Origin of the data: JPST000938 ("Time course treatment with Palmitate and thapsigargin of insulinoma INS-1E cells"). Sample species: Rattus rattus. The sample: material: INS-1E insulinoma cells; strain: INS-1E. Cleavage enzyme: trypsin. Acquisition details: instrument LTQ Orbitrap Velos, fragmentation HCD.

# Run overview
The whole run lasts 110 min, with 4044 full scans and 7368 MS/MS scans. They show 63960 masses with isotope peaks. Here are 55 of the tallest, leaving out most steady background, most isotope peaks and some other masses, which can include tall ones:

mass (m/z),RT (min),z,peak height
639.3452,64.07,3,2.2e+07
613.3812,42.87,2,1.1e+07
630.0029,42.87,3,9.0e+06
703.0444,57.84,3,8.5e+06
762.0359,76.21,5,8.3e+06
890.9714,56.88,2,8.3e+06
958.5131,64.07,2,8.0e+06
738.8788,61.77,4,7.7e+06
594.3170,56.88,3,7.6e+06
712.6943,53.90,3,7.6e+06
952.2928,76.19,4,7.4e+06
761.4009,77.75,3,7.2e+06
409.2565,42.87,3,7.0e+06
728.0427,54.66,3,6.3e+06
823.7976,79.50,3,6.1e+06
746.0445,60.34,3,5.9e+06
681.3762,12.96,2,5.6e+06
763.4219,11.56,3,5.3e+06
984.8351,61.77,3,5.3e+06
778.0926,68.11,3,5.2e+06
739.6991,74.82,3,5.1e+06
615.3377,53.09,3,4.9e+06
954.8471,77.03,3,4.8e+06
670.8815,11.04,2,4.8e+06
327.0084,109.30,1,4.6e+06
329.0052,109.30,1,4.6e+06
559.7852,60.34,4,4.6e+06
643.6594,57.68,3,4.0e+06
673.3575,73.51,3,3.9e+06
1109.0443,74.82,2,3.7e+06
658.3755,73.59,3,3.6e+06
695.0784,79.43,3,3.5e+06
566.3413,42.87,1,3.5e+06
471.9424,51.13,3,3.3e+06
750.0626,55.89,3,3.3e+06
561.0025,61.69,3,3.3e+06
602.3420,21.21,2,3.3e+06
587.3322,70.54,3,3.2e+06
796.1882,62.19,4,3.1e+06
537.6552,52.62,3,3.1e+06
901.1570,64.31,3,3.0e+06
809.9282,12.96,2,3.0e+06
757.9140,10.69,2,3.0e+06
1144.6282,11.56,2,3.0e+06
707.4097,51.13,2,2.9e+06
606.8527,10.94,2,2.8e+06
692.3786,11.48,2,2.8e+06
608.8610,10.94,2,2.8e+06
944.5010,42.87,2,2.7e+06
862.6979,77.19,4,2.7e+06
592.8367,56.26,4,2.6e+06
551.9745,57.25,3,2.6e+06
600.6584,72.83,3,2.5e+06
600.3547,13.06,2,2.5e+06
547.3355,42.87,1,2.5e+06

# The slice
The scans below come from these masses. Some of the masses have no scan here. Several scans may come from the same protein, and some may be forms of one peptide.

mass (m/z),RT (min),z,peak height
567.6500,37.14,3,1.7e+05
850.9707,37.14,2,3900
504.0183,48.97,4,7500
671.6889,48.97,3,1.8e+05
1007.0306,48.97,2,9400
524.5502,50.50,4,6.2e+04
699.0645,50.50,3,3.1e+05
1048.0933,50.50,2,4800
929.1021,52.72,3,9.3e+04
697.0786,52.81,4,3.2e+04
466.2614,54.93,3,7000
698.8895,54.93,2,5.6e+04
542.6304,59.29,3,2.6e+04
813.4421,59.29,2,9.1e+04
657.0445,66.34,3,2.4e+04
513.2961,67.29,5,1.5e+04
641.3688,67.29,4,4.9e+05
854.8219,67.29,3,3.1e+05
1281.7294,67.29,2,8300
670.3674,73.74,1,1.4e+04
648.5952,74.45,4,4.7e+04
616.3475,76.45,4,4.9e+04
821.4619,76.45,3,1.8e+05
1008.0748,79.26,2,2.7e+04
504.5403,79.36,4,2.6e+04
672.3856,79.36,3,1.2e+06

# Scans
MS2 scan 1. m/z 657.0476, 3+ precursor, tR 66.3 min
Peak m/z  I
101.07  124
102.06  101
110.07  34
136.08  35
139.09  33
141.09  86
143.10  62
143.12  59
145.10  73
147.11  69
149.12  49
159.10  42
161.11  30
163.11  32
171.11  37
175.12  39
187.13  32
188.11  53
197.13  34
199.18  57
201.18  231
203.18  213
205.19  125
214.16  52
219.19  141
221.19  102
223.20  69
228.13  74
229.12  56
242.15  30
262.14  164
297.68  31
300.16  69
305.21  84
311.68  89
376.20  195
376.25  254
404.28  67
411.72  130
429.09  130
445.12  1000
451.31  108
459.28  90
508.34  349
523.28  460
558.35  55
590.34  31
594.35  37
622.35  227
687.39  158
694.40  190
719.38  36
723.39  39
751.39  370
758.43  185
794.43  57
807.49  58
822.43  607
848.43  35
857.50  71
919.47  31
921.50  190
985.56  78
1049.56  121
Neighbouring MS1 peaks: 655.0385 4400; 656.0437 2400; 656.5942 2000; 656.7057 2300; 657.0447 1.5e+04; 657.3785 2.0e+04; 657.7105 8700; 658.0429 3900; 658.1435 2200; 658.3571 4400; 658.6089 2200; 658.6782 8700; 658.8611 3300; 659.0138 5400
Top hit: [iTRAQ8plex]-AM[Oxidation]VEAVQLIADGK[iTRAQ8plex], probability 0.99
From: 10-formyltetrahydrofolate dehydrogenase (Aldh1l2, A0A8I5ZRH3, Rattus norvegicus)
Peak labels:
101.07	imm. Q
102.06	imm. E
300.16	int. VEA
305.21	whole tag
376.25	b1
451.31	y1
459.28	b2-64
508.34	y2
523.28	b2
558.35	b3-64
594.35	a3
622.35	b3
687.39	b4-64
694.40	y4
723.39	a4
751.39	b4
758.43	b5-64
794.43	a5
807.49	y5
822.43	b5
857.50	b6-64
921.50	b6
985.56	b7-64
1049.56	b7

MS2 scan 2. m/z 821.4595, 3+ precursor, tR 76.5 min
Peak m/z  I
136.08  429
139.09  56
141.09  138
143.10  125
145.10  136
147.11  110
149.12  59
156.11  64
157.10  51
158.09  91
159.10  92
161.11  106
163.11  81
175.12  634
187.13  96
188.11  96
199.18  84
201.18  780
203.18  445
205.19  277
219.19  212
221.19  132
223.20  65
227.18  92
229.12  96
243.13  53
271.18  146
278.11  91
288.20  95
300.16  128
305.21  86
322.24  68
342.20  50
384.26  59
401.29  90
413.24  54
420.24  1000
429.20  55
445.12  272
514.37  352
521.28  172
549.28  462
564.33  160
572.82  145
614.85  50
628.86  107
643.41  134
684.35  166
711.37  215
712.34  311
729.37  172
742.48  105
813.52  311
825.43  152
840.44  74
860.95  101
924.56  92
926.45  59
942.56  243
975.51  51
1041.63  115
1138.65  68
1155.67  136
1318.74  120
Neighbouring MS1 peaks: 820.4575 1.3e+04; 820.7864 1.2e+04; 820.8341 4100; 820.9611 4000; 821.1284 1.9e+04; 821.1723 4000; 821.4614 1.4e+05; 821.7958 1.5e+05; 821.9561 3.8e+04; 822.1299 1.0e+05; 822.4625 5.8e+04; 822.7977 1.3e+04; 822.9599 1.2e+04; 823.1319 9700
Top hit: [iTRAQ8plex]-DEYK[iTRAQ8plex]YNVEAVELLIR, probability 0.99
From: CCR4-NOT transcription complex, subunit 1 (Cnot1, G3V7M0, Rattus norvegicus)
Peak labels:
136.08	imm. Y
158.09	y1-17
175.12	y1
199.18	int. LL-28
227.18	int. LL
229.12	int. VE
243.13	int. EL
271.18	y2-17
278.11	int. YN
288.20	y2
300.16	int. VEA
305.21	whole tag
342.20	int. VEL
384.26	y3-17
401.29	y3
413.24	int. AVEL
420.24	b1
429.20	int. EAVE
514.37	y4
521.28	a2
549.28	b2
572.82	b4^2
643.41	y5
684.35	a3
711.37	b6^2
712.34	b3
742.48	y6
813.52	y7
825.43	b8^2
860.95	b9^2
924.56	y8-18
942.56	y8
1041.63	y9
1138.65	y10-17
1155.67	y10
1318.74	y11

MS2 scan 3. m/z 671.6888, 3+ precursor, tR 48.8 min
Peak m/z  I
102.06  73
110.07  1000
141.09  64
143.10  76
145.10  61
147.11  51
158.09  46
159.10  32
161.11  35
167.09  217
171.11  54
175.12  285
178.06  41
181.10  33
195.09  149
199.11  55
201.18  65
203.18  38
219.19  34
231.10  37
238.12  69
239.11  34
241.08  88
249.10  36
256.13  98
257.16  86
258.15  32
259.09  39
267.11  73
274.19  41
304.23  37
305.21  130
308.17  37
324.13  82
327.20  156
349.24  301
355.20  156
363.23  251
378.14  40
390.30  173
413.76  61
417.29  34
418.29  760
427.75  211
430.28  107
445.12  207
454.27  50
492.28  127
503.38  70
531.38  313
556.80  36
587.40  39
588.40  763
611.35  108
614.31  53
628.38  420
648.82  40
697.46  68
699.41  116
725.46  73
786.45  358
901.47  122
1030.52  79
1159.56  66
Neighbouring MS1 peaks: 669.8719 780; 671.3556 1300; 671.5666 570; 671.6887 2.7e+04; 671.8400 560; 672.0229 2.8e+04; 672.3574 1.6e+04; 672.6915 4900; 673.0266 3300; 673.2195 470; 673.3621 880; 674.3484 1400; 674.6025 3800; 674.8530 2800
Top hit: [iTRAQ8plex]-LIGHEEEDSAPTGVVR, probability 0.99
From: Ac2-233 (Igtp, Q7TPJ1, Rattus norvegicus)
Peak labels:
102.06	imm. E
110.07	imm. H
158.09	y1-17
167.09	int. GH-28
171.11	int. IG
175.12	y1
181.10	int. PT-18
195.09	int. GH
199.11	int. PT
231.10	int. EE-28
238.12	int. SAP-18
239.11	int. HE-28
241.08	int. EE-18
249.10	int. HE-18
256.13	int. SAP
257.16	y2-17
258.15	int. TGV
259.09	int. EE
267.11	int. HE
274.19	y2
305.21	whole tag
308.17	int. IGH
324.13	int. GHE
355.20	int. PTGV
363.23	b4^2
390.30	a1
418.29	b1
427.75	b5^2
430.28	y4
454.27	int. PTGVV
492.28	b6^2
503.38	a2
531.38	b2
556.80	b7^2
588.40	b3
611.35	y6-17
614.31	b8^2
628.38	y6
648.82	b9-18^2
697.46	a4
699.41	y7
725.46	b4
786.45	y8
901.47	y9
1030.52	y10
1159.56	y11

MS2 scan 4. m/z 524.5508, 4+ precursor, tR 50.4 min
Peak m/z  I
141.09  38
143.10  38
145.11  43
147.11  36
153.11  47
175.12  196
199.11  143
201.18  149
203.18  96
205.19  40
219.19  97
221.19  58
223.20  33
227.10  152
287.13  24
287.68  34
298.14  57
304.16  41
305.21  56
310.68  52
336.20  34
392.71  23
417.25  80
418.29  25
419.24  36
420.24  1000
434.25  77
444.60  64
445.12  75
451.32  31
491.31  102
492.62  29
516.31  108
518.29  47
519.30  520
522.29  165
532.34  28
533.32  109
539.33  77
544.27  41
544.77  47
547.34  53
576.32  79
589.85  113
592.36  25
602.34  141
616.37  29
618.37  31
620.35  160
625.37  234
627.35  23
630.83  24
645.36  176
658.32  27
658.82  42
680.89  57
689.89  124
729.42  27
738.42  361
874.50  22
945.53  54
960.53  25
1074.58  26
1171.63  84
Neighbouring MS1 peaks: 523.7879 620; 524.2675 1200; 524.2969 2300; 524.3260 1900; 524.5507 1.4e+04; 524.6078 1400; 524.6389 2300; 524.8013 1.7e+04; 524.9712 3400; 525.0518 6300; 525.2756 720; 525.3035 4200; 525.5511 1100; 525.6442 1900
Top hit: [iTRAQ8plex]-DVTPEATK[iTRAQ8plex]EVIER, probability 0.99
From: Isoform 2 of Gephyrin (Gphn, Q03555-3, Rattus norvegicus) (or a close relative)
Peak labels:
175.12	y1
199.11	int. TP
227.10	int. PE
287.13	y2-17
298.14	int. PEA
304.16	y2
305.21	whole tag
417.25	y3
420.24	b1
491.31	a2
492.62	y10^3
516.31	y4
519.30	b2
539.33	y6^2
589.85	y7^2
592.36	a3
602.34	b3-18
616.37	y8-18^2
620.35	b3
625.37	y8^2
627.35	y5-18
645.36	y5
680.89	y9-18^2
689.89	y9^2
729.42	y10-18^2
738.42	y10^2
960.53	int. PEATK[iTRAQ8plex]E

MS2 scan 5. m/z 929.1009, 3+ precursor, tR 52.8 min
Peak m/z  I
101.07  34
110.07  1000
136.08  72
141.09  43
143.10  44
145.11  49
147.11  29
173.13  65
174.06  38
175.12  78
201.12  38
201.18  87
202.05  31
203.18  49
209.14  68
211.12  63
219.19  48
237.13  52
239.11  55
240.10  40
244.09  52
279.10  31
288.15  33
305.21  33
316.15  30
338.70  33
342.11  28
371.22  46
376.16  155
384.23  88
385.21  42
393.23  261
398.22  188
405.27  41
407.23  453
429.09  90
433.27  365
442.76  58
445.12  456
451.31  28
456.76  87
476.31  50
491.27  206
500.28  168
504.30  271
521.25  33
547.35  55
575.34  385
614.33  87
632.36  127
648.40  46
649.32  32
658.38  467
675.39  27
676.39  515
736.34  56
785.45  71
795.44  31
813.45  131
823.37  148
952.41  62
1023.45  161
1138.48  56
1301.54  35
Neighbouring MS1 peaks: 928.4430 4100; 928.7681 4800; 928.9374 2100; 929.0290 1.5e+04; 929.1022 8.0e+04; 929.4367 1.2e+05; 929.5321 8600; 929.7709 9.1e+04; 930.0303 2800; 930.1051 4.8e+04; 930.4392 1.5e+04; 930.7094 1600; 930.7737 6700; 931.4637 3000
Top hit: [iTRAQ8plex]-QAATHVSLDQEYDAESSQQW[Dioxidation]R, probability 0.90
From: Trafficking protein particle complex subunit 8 (Trappc8, F1M9W9, Rattus norvegicus)
Peak labels:
101.07	imm. Q
110.07	imm. H
136.08	imm. Y
173.13	int. SL-28
175.12	y1
201.12	int. SL
209.14	int. HV-28
211.12	int. TH-28
237.13	int. HV
239.11	int. TH
244.09	int. DQ
279.10	int. YD
305.21	whole tag
316.15	int. SLD
376.16	y2-17
398.22	b5-18^2
405.27	a1
407.23	b5^2
433.27	b1
456.76	b6^2
476.31	a2
491.27	b7-18^2
500.28	b7^2
504.30	b2
521.25	y3
547.35	a3
575.34	b3
614.33	b9^2
648.40	a4
649.32	y4
658.38	b4-18
676.39	b4
736.34	y5
785.45	a5
795.44	b5-18
813.45	b5
823.37	y6
952.41	y7
1023.45	y8
1138.48	y9
1301.54	y10

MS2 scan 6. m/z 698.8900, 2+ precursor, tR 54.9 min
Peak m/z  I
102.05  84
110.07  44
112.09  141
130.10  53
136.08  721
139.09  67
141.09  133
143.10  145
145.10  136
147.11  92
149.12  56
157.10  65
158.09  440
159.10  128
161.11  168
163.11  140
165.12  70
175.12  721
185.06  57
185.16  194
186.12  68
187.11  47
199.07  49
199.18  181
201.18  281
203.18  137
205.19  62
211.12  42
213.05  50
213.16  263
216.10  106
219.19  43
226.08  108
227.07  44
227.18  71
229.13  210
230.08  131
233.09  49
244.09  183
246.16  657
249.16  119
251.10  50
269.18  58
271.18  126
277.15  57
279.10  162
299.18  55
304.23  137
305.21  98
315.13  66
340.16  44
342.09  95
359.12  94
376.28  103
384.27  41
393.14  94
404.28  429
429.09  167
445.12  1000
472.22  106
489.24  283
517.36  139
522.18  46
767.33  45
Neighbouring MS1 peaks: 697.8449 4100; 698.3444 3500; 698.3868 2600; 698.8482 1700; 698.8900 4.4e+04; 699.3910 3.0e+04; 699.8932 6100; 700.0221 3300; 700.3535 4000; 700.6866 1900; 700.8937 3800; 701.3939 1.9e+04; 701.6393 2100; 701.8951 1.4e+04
Top hit: [iTRAQ8plex]-VLIYDNEAR, probability 0.99
From: Citron rho-interacting kinase (Cit, E9PSL7, Rattus norvegicus)
Peak labels:
102.05	imm. E
112.09	imm. R-17
136.08	imm. Y
158.09	y1-17
175.12	y1
229.13	y2-17
246.16	y2
305.21	whole tag
315.13	int. NEA
359.12	int. DNE
376.28	a1
393.14	int. YDN
404.28	b1
472.22	y4-17
489.24	y4
517.36	b2
522.18	int. YDNE
767.33	y6

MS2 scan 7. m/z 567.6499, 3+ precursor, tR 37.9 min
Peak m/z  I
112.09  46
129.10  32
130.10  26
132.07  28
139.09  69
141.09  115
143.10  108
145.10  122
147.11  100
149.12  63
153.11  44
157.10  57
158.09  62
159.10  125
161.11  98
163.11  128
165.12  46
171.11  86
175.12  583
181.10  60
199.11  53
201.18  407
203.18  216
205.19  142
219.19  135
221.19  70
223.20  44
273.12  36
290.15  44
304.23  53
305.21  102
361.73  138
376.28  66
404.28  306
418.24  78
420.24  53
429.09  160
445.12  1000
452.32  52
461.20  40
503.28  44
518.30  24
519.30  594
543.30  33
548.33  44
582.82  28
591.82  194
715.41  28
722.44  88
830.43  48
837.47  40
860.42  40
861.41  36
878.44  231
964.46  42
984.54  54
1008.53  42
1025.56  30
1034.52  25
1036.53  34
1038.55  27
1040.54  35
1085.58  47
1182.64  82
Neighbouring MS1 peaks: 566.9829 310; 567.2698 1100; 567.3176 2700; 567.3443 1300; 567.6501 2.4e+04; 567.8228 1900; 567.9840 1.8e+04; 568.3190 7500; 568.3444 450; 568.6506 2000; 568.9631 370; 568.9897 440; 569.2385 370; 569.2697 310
Top hit: [iTRAQ8plex]-VDPTFDK[iTRAQ8plex]DR, probability 0.99
From: Mitochondrial import inner membrane translocase subunit TIM44 (Timm44, O35094, Rattus norvegicus)
Peak labels:
112.09	imm. R-17
158.09	y1-17
175.12	y1
273.12	y2-17
290.15	y2
305.21	whole tag
361.73	y3^2
376.28	a1
404.28	b1
461.20	int. DPTF
519.30	b2
543.30	y6^2
582.82	y7-18^2
591.82	y7^2
722.44	y3
837.47	y4
984.54	y5
1008.53	int. PTFDK[iTRAQ8plex]D
1085.58	y6
1182.64	y7

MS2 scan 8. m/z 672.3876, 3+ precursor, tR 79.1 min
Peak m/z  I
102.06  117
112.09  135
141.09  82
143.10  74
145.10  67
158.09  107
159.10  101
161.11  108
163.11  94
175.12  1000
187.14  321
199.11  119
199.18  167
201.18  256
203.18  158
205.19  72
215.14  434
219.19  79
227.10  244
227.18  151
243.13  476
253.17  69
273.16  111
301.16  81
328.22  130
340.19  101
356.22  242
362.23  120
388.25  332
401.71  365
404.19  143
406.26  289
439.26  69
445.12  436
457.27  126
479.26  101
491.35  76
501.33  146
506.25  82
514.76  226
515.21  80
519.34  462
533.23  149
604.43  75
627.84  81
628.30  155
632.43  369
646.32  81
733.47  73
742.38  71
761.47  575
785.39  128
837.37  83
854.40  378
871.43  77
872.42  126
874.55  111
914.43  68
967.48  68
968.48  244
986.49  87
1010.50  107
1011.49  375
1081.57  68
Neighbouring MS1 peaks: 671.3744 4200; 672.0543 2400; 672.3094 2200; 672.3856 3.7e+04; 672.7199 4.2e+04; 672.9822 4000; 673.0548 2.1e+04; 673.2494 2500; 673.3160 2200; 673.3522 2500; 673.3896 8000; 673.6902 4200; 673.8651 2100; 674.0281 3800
Top hit: [iTRAQ8plex]-TLLELIPELRENDR, probability 0.99
From: Leucine-rich PPR motif-containing protein, mitochondrial (Lrpprc, Q5SGE0, Rattus norvegicus)
Peak labels:
102.06	imm. E
112.09	imm. R-17
158.09	y1-17
175.12	y1
199.11	int. PE-28
199.18	int. LL-28
215.14	int. LE-28
227.10	int. PE
227.18	int. LL
243.13	int. LE
340.19	int. IPE
356.22	int. LLE
401.71	y6^2
404.19	y3
406.26	b1
491.35	a2
501.33	b2-18
506.25	y8-17^2
514.76	y8^2
515.21	y4-18
519.34	b2
533.23	y4
604.43	a3
627.84	y10^2
632.43	b3
733.47	a4
761.47	b4
785.39	y6-17
874.55	b5
914.43	y7-17
1010.50	y8-18
1011.49	y8-17

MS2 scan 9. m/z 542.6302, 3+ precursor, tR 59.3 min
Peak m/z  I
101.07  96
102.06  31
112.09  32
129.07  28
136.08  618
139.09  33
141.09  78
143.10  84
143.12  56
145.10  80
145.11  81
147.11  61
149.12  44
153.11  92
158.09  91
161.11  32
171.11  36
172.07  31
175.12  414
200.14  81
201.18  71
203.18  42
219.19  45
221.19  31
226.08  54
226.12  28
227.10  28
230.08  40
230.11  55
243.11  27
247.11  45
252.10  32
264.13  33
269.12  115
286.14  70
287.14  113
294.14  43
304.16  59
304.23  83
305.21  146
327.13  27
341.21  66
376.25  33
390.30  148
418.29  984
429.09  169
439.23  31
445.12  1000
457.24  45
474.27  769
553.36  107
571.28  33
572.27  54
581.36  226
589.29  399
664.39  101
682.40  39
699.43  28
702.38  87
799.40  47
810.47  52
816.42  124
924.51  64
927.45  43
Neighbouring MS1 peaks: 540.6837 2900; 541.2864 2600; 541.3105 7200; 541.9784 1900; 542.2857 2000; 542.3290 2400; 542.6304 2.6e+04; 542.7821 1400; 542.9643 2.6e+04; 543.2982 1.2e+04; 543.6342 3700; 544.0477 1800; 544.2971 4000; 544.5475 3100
Top hit: [iTRAQ8plex]-LYTQNIDGLER, probability 0.99
From: Sirtuin 3 (Sirt3, A0A8I5XWT5, Rattus norvegicus)
Peak labels:
101.07	imm. Q
102.06	imm. E
112.09	imm. R-17
136.08	imm. Y
143.12	int. GL-28
158.09	y1-17
171.11	int. GL
175.12	y1
230.11	int. TQ
243.11	int. QN
286.14	int. IDG
287.14	y2-17
304.16	y2
305.21	whole tag
390.30	a1
418.29	b1
457.24	y4-17
474.27	y4
553.36	a2
571.28	y5-18
572.27	y5-17
581.36	b2
589.29	y5
664.39	b3-18
682.40	b3
702.38	y6
799.40	y7-17
810.47	b4
816.42	y7
924.51	b5
927.45	y8-17

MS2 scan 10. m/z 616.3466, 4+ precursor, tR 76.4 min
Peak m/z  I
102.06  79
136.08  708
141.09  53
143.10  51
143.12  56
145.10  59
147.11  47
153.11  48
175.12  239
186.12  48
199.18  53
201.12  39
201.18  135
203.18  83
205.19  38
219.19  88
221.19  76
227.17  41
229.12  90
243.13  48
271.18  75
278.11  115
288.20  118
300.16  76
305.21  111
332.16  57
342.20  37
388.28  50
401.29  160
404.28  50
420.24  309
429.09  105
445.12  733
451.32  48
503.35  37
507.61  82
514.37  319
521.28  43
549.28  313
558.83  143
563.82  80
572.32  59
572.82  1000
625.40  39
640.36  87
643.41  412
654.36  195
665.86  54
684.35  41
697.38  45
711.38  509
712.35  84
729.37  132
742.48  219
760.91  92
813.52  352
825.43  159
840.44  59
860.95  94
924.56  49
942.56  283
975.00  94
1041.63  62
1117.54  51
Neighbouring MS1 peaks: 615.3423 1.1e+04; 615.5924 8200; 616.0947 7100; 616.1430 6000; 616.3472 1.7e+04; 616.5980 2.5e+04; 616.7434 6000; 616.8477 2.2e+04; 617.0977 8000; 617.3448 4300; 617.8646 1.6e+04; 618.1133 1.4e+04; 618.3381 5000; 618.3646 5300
The same neutral mass as scan 2, in a different charge state and at about the same time. Shared peaks include scan 2's y2, y3, y4, y5, y6, y7, y8 and y9.
Top hit: [iTRAQ8plex]-DEYK[iTRAQ8plex]YNVEAVELLIR, probability 0.99
From: CCR4-NOT transcription complex, subunit 1 (Cnot1, G3V7M0, Rattus norvegicus)
Peak labels:
102.06	imm. E
136.08	imm. Y
175.12	y1
199.18	int. LL-28
201.12	int. VE-28
227.17	int. LL
229.12	int. VE
243.13	int. EL
271.18	y2-17
278.11	int. YN
288.20	y2
300.16	int. VEA
305.21	whole tag
342.20	int. VEL
401.29	y3
420.24	b1
514.37	y4
521.28	a2
549.28	b2
563.82	b4-18^2
572.82	b4^2
625.40	y5-18
643.41	y5
654.36	b5^2
684.35	a3
711.38	b6^2
712.35	b3
742.48	y6
760.91	b7^2
813.52	y7
825.43	b8^2
860.95	b9^2
924.56	y8-18
942.56	y8
975.00	b11^2
1041.63	y9

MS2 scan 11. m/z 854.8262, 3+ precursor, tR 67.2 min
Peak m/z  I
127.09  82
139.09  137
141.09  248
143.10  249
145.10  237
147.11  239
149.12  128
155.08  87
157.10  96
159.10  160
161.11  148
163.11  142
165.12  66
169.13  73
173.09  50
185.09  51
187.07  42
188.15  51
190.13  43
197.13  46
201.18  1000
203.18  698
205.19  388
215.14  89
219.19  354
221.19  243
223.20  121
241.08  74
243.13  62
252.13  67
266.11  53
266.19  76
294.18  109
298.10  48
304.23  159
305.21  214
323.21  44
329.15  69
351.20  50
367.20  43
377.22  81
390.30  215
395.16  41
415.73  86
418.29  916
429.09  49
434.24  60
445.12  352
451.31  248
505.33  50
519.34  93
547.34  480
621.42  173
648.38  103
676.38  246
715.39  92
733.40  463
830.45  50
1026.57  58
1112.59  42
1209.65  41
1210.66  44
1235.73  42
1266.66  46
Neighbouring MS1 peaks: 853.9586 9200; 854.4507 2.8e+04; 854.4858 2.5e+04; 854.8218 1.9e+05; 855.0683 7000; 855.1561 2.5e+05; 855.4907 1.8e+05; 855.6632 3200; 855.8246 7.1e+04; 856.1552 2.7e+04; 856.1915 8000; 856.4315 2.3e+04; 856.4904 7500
Top hit: [iTRAQ8plex]-LEEGPPVTTVLTREDGLK[iTRAQ8plex], probability 0.99
From: Pyruvate dehydrogenase E1 component subunit alpha, somatic form, mitochondrial (Pdha1, P26284, Rattus norvegicus)
Peak labels:
252.13	int. GPP
294.18	int. PPV
305.21	whole tag
351.20	int. GPPV
390.30	a1
418.29	b1
451.31	y1
519.34	a2
547.34	b2
621.42	y3
648.38	a3
676.38	b3
715.39	b4-18
733.40	b4
830.45	b5
1026.57	b7
1210.66	b9-18
1235.73	y8

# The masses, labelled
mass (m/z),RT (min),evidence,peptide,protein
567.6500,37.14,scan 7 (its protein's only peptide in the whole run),[iTRAQ8plex]-VDPTFDK[iTRAQ8plex]DR,Timm44 (rests on one peptide)
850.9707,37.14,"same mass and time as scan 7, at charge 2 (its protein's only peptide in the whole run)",[iTRAQ8plex]-VDPTFDK[iTRAQ8plex]DR,Timm44 (rests on one peptide)
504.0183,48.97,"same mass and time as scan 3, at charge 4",[iTRAQ8plex]-LIGHEEEDSAPTGVVR,Igtp
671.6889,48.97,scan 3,[iTRAQ8plex]-LIGHEEEDSAPTGVVR,Igtp
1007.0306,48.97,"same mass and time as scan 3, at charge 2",[iTRAQ8plex]-LIGHEEEDSAPTGVVR,Igtp
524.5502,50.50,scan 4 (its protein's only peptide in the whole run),[iTRAQ8plex]-DVTPEATK[iTRAQ8plex]EVIER,Gphn (or a close relative) (rests on one peptide)
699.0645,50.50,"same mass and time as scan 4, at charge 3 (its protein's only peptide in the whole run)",[iTRAQ8plex]-DVTPEATK[iTRAQ8plex]EVIER,Gphn (or a close relative) (rests on one peptide)
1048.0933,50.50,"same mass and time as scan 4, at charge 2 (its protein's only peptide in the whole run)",[iTRAQ8plex]-DVTPEATK[iTRAQ8plex]EVIER,Gphn (or a close relative) (rests on one peptide)
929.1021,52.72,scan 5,[iTRAQ8plex]-QAATHVSLDQEYDAESSQQW[Dioxidation]R,Trappc8
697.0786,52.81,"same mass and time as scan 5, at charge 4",[iTRAQ8plex]-QAATHVSLDQEYDAESSQQW[Dioxidation]R,Trappc8
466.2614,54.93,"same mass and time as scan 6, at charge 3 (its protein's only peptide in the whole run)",[iTRAQ8plex]-VLIYDNEAR,Cit (rests on one peptide)
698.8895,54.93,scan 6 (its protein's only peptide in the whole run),[iTRAQ8plex]-VLIYDNEAR,Cit (rests on one peptide)
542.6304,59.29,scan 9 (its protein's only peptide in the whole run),[iTRAQ8plex]-LYTQNIDGLER,Sirt3 (rests on one peptide)
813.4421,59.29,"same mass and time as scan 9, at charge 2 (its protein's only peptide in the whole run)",[iTRAQ8plex]-LYTQNIDGLER,Sirt3 (rests on one peptide)
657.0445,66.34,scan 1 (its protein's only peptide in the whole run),[iTRAQ8plex]-AM[Oxidation]VEAVQLIADGK[iTRAQ8plex],Aldh1l2 (rests on one peptide)
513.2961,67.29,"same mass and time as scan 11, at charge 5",[iTRAQ8plex]-LEEGPPVTTVLTREDGLK[iTRAQ8plex],Pdha1
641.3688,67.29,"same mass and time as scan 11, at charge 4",[iTRAQ8plex]-LEEGPPVTTVLTREDGLK[iTRAQ8plex],Pdha1
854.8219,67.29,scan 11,[iTRAQ8plex]-LEEGPPVTTVLTREDGLK[iTRAQ8plex],Pdha1
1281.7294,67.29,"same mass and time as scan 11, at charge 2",[iTRAQ8plex]-LEEGPPVTTVLTREDGLK[iTRAQ8plex],Pdha1
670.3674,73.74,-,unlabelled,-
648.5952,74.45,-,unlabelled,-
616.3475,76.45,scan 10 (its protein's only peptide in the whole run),[iTRAQ8plex]-DEYK[iTRAQ8plex]YNVEAVELLIR,Cnot1 (rests on one peptide)
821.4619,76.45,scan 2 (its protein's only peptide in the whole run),[iTRAQ8plex]-DEYK[iTRAQ8plex]YNVEAVELLIR,Cnot1 (rests on one peptide)
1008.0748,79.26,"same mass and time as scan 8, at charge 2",[iTRAQ8plex]-TLLELIPELRENDR,Lrpprc
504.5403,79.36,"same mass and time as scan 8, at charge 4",[iTRAQ8plex]-TLLELIPELRENDR,Lrpprc
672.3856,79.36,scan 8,[iTRAQ8plex]-TLLELIPELRENDR,Lrpprc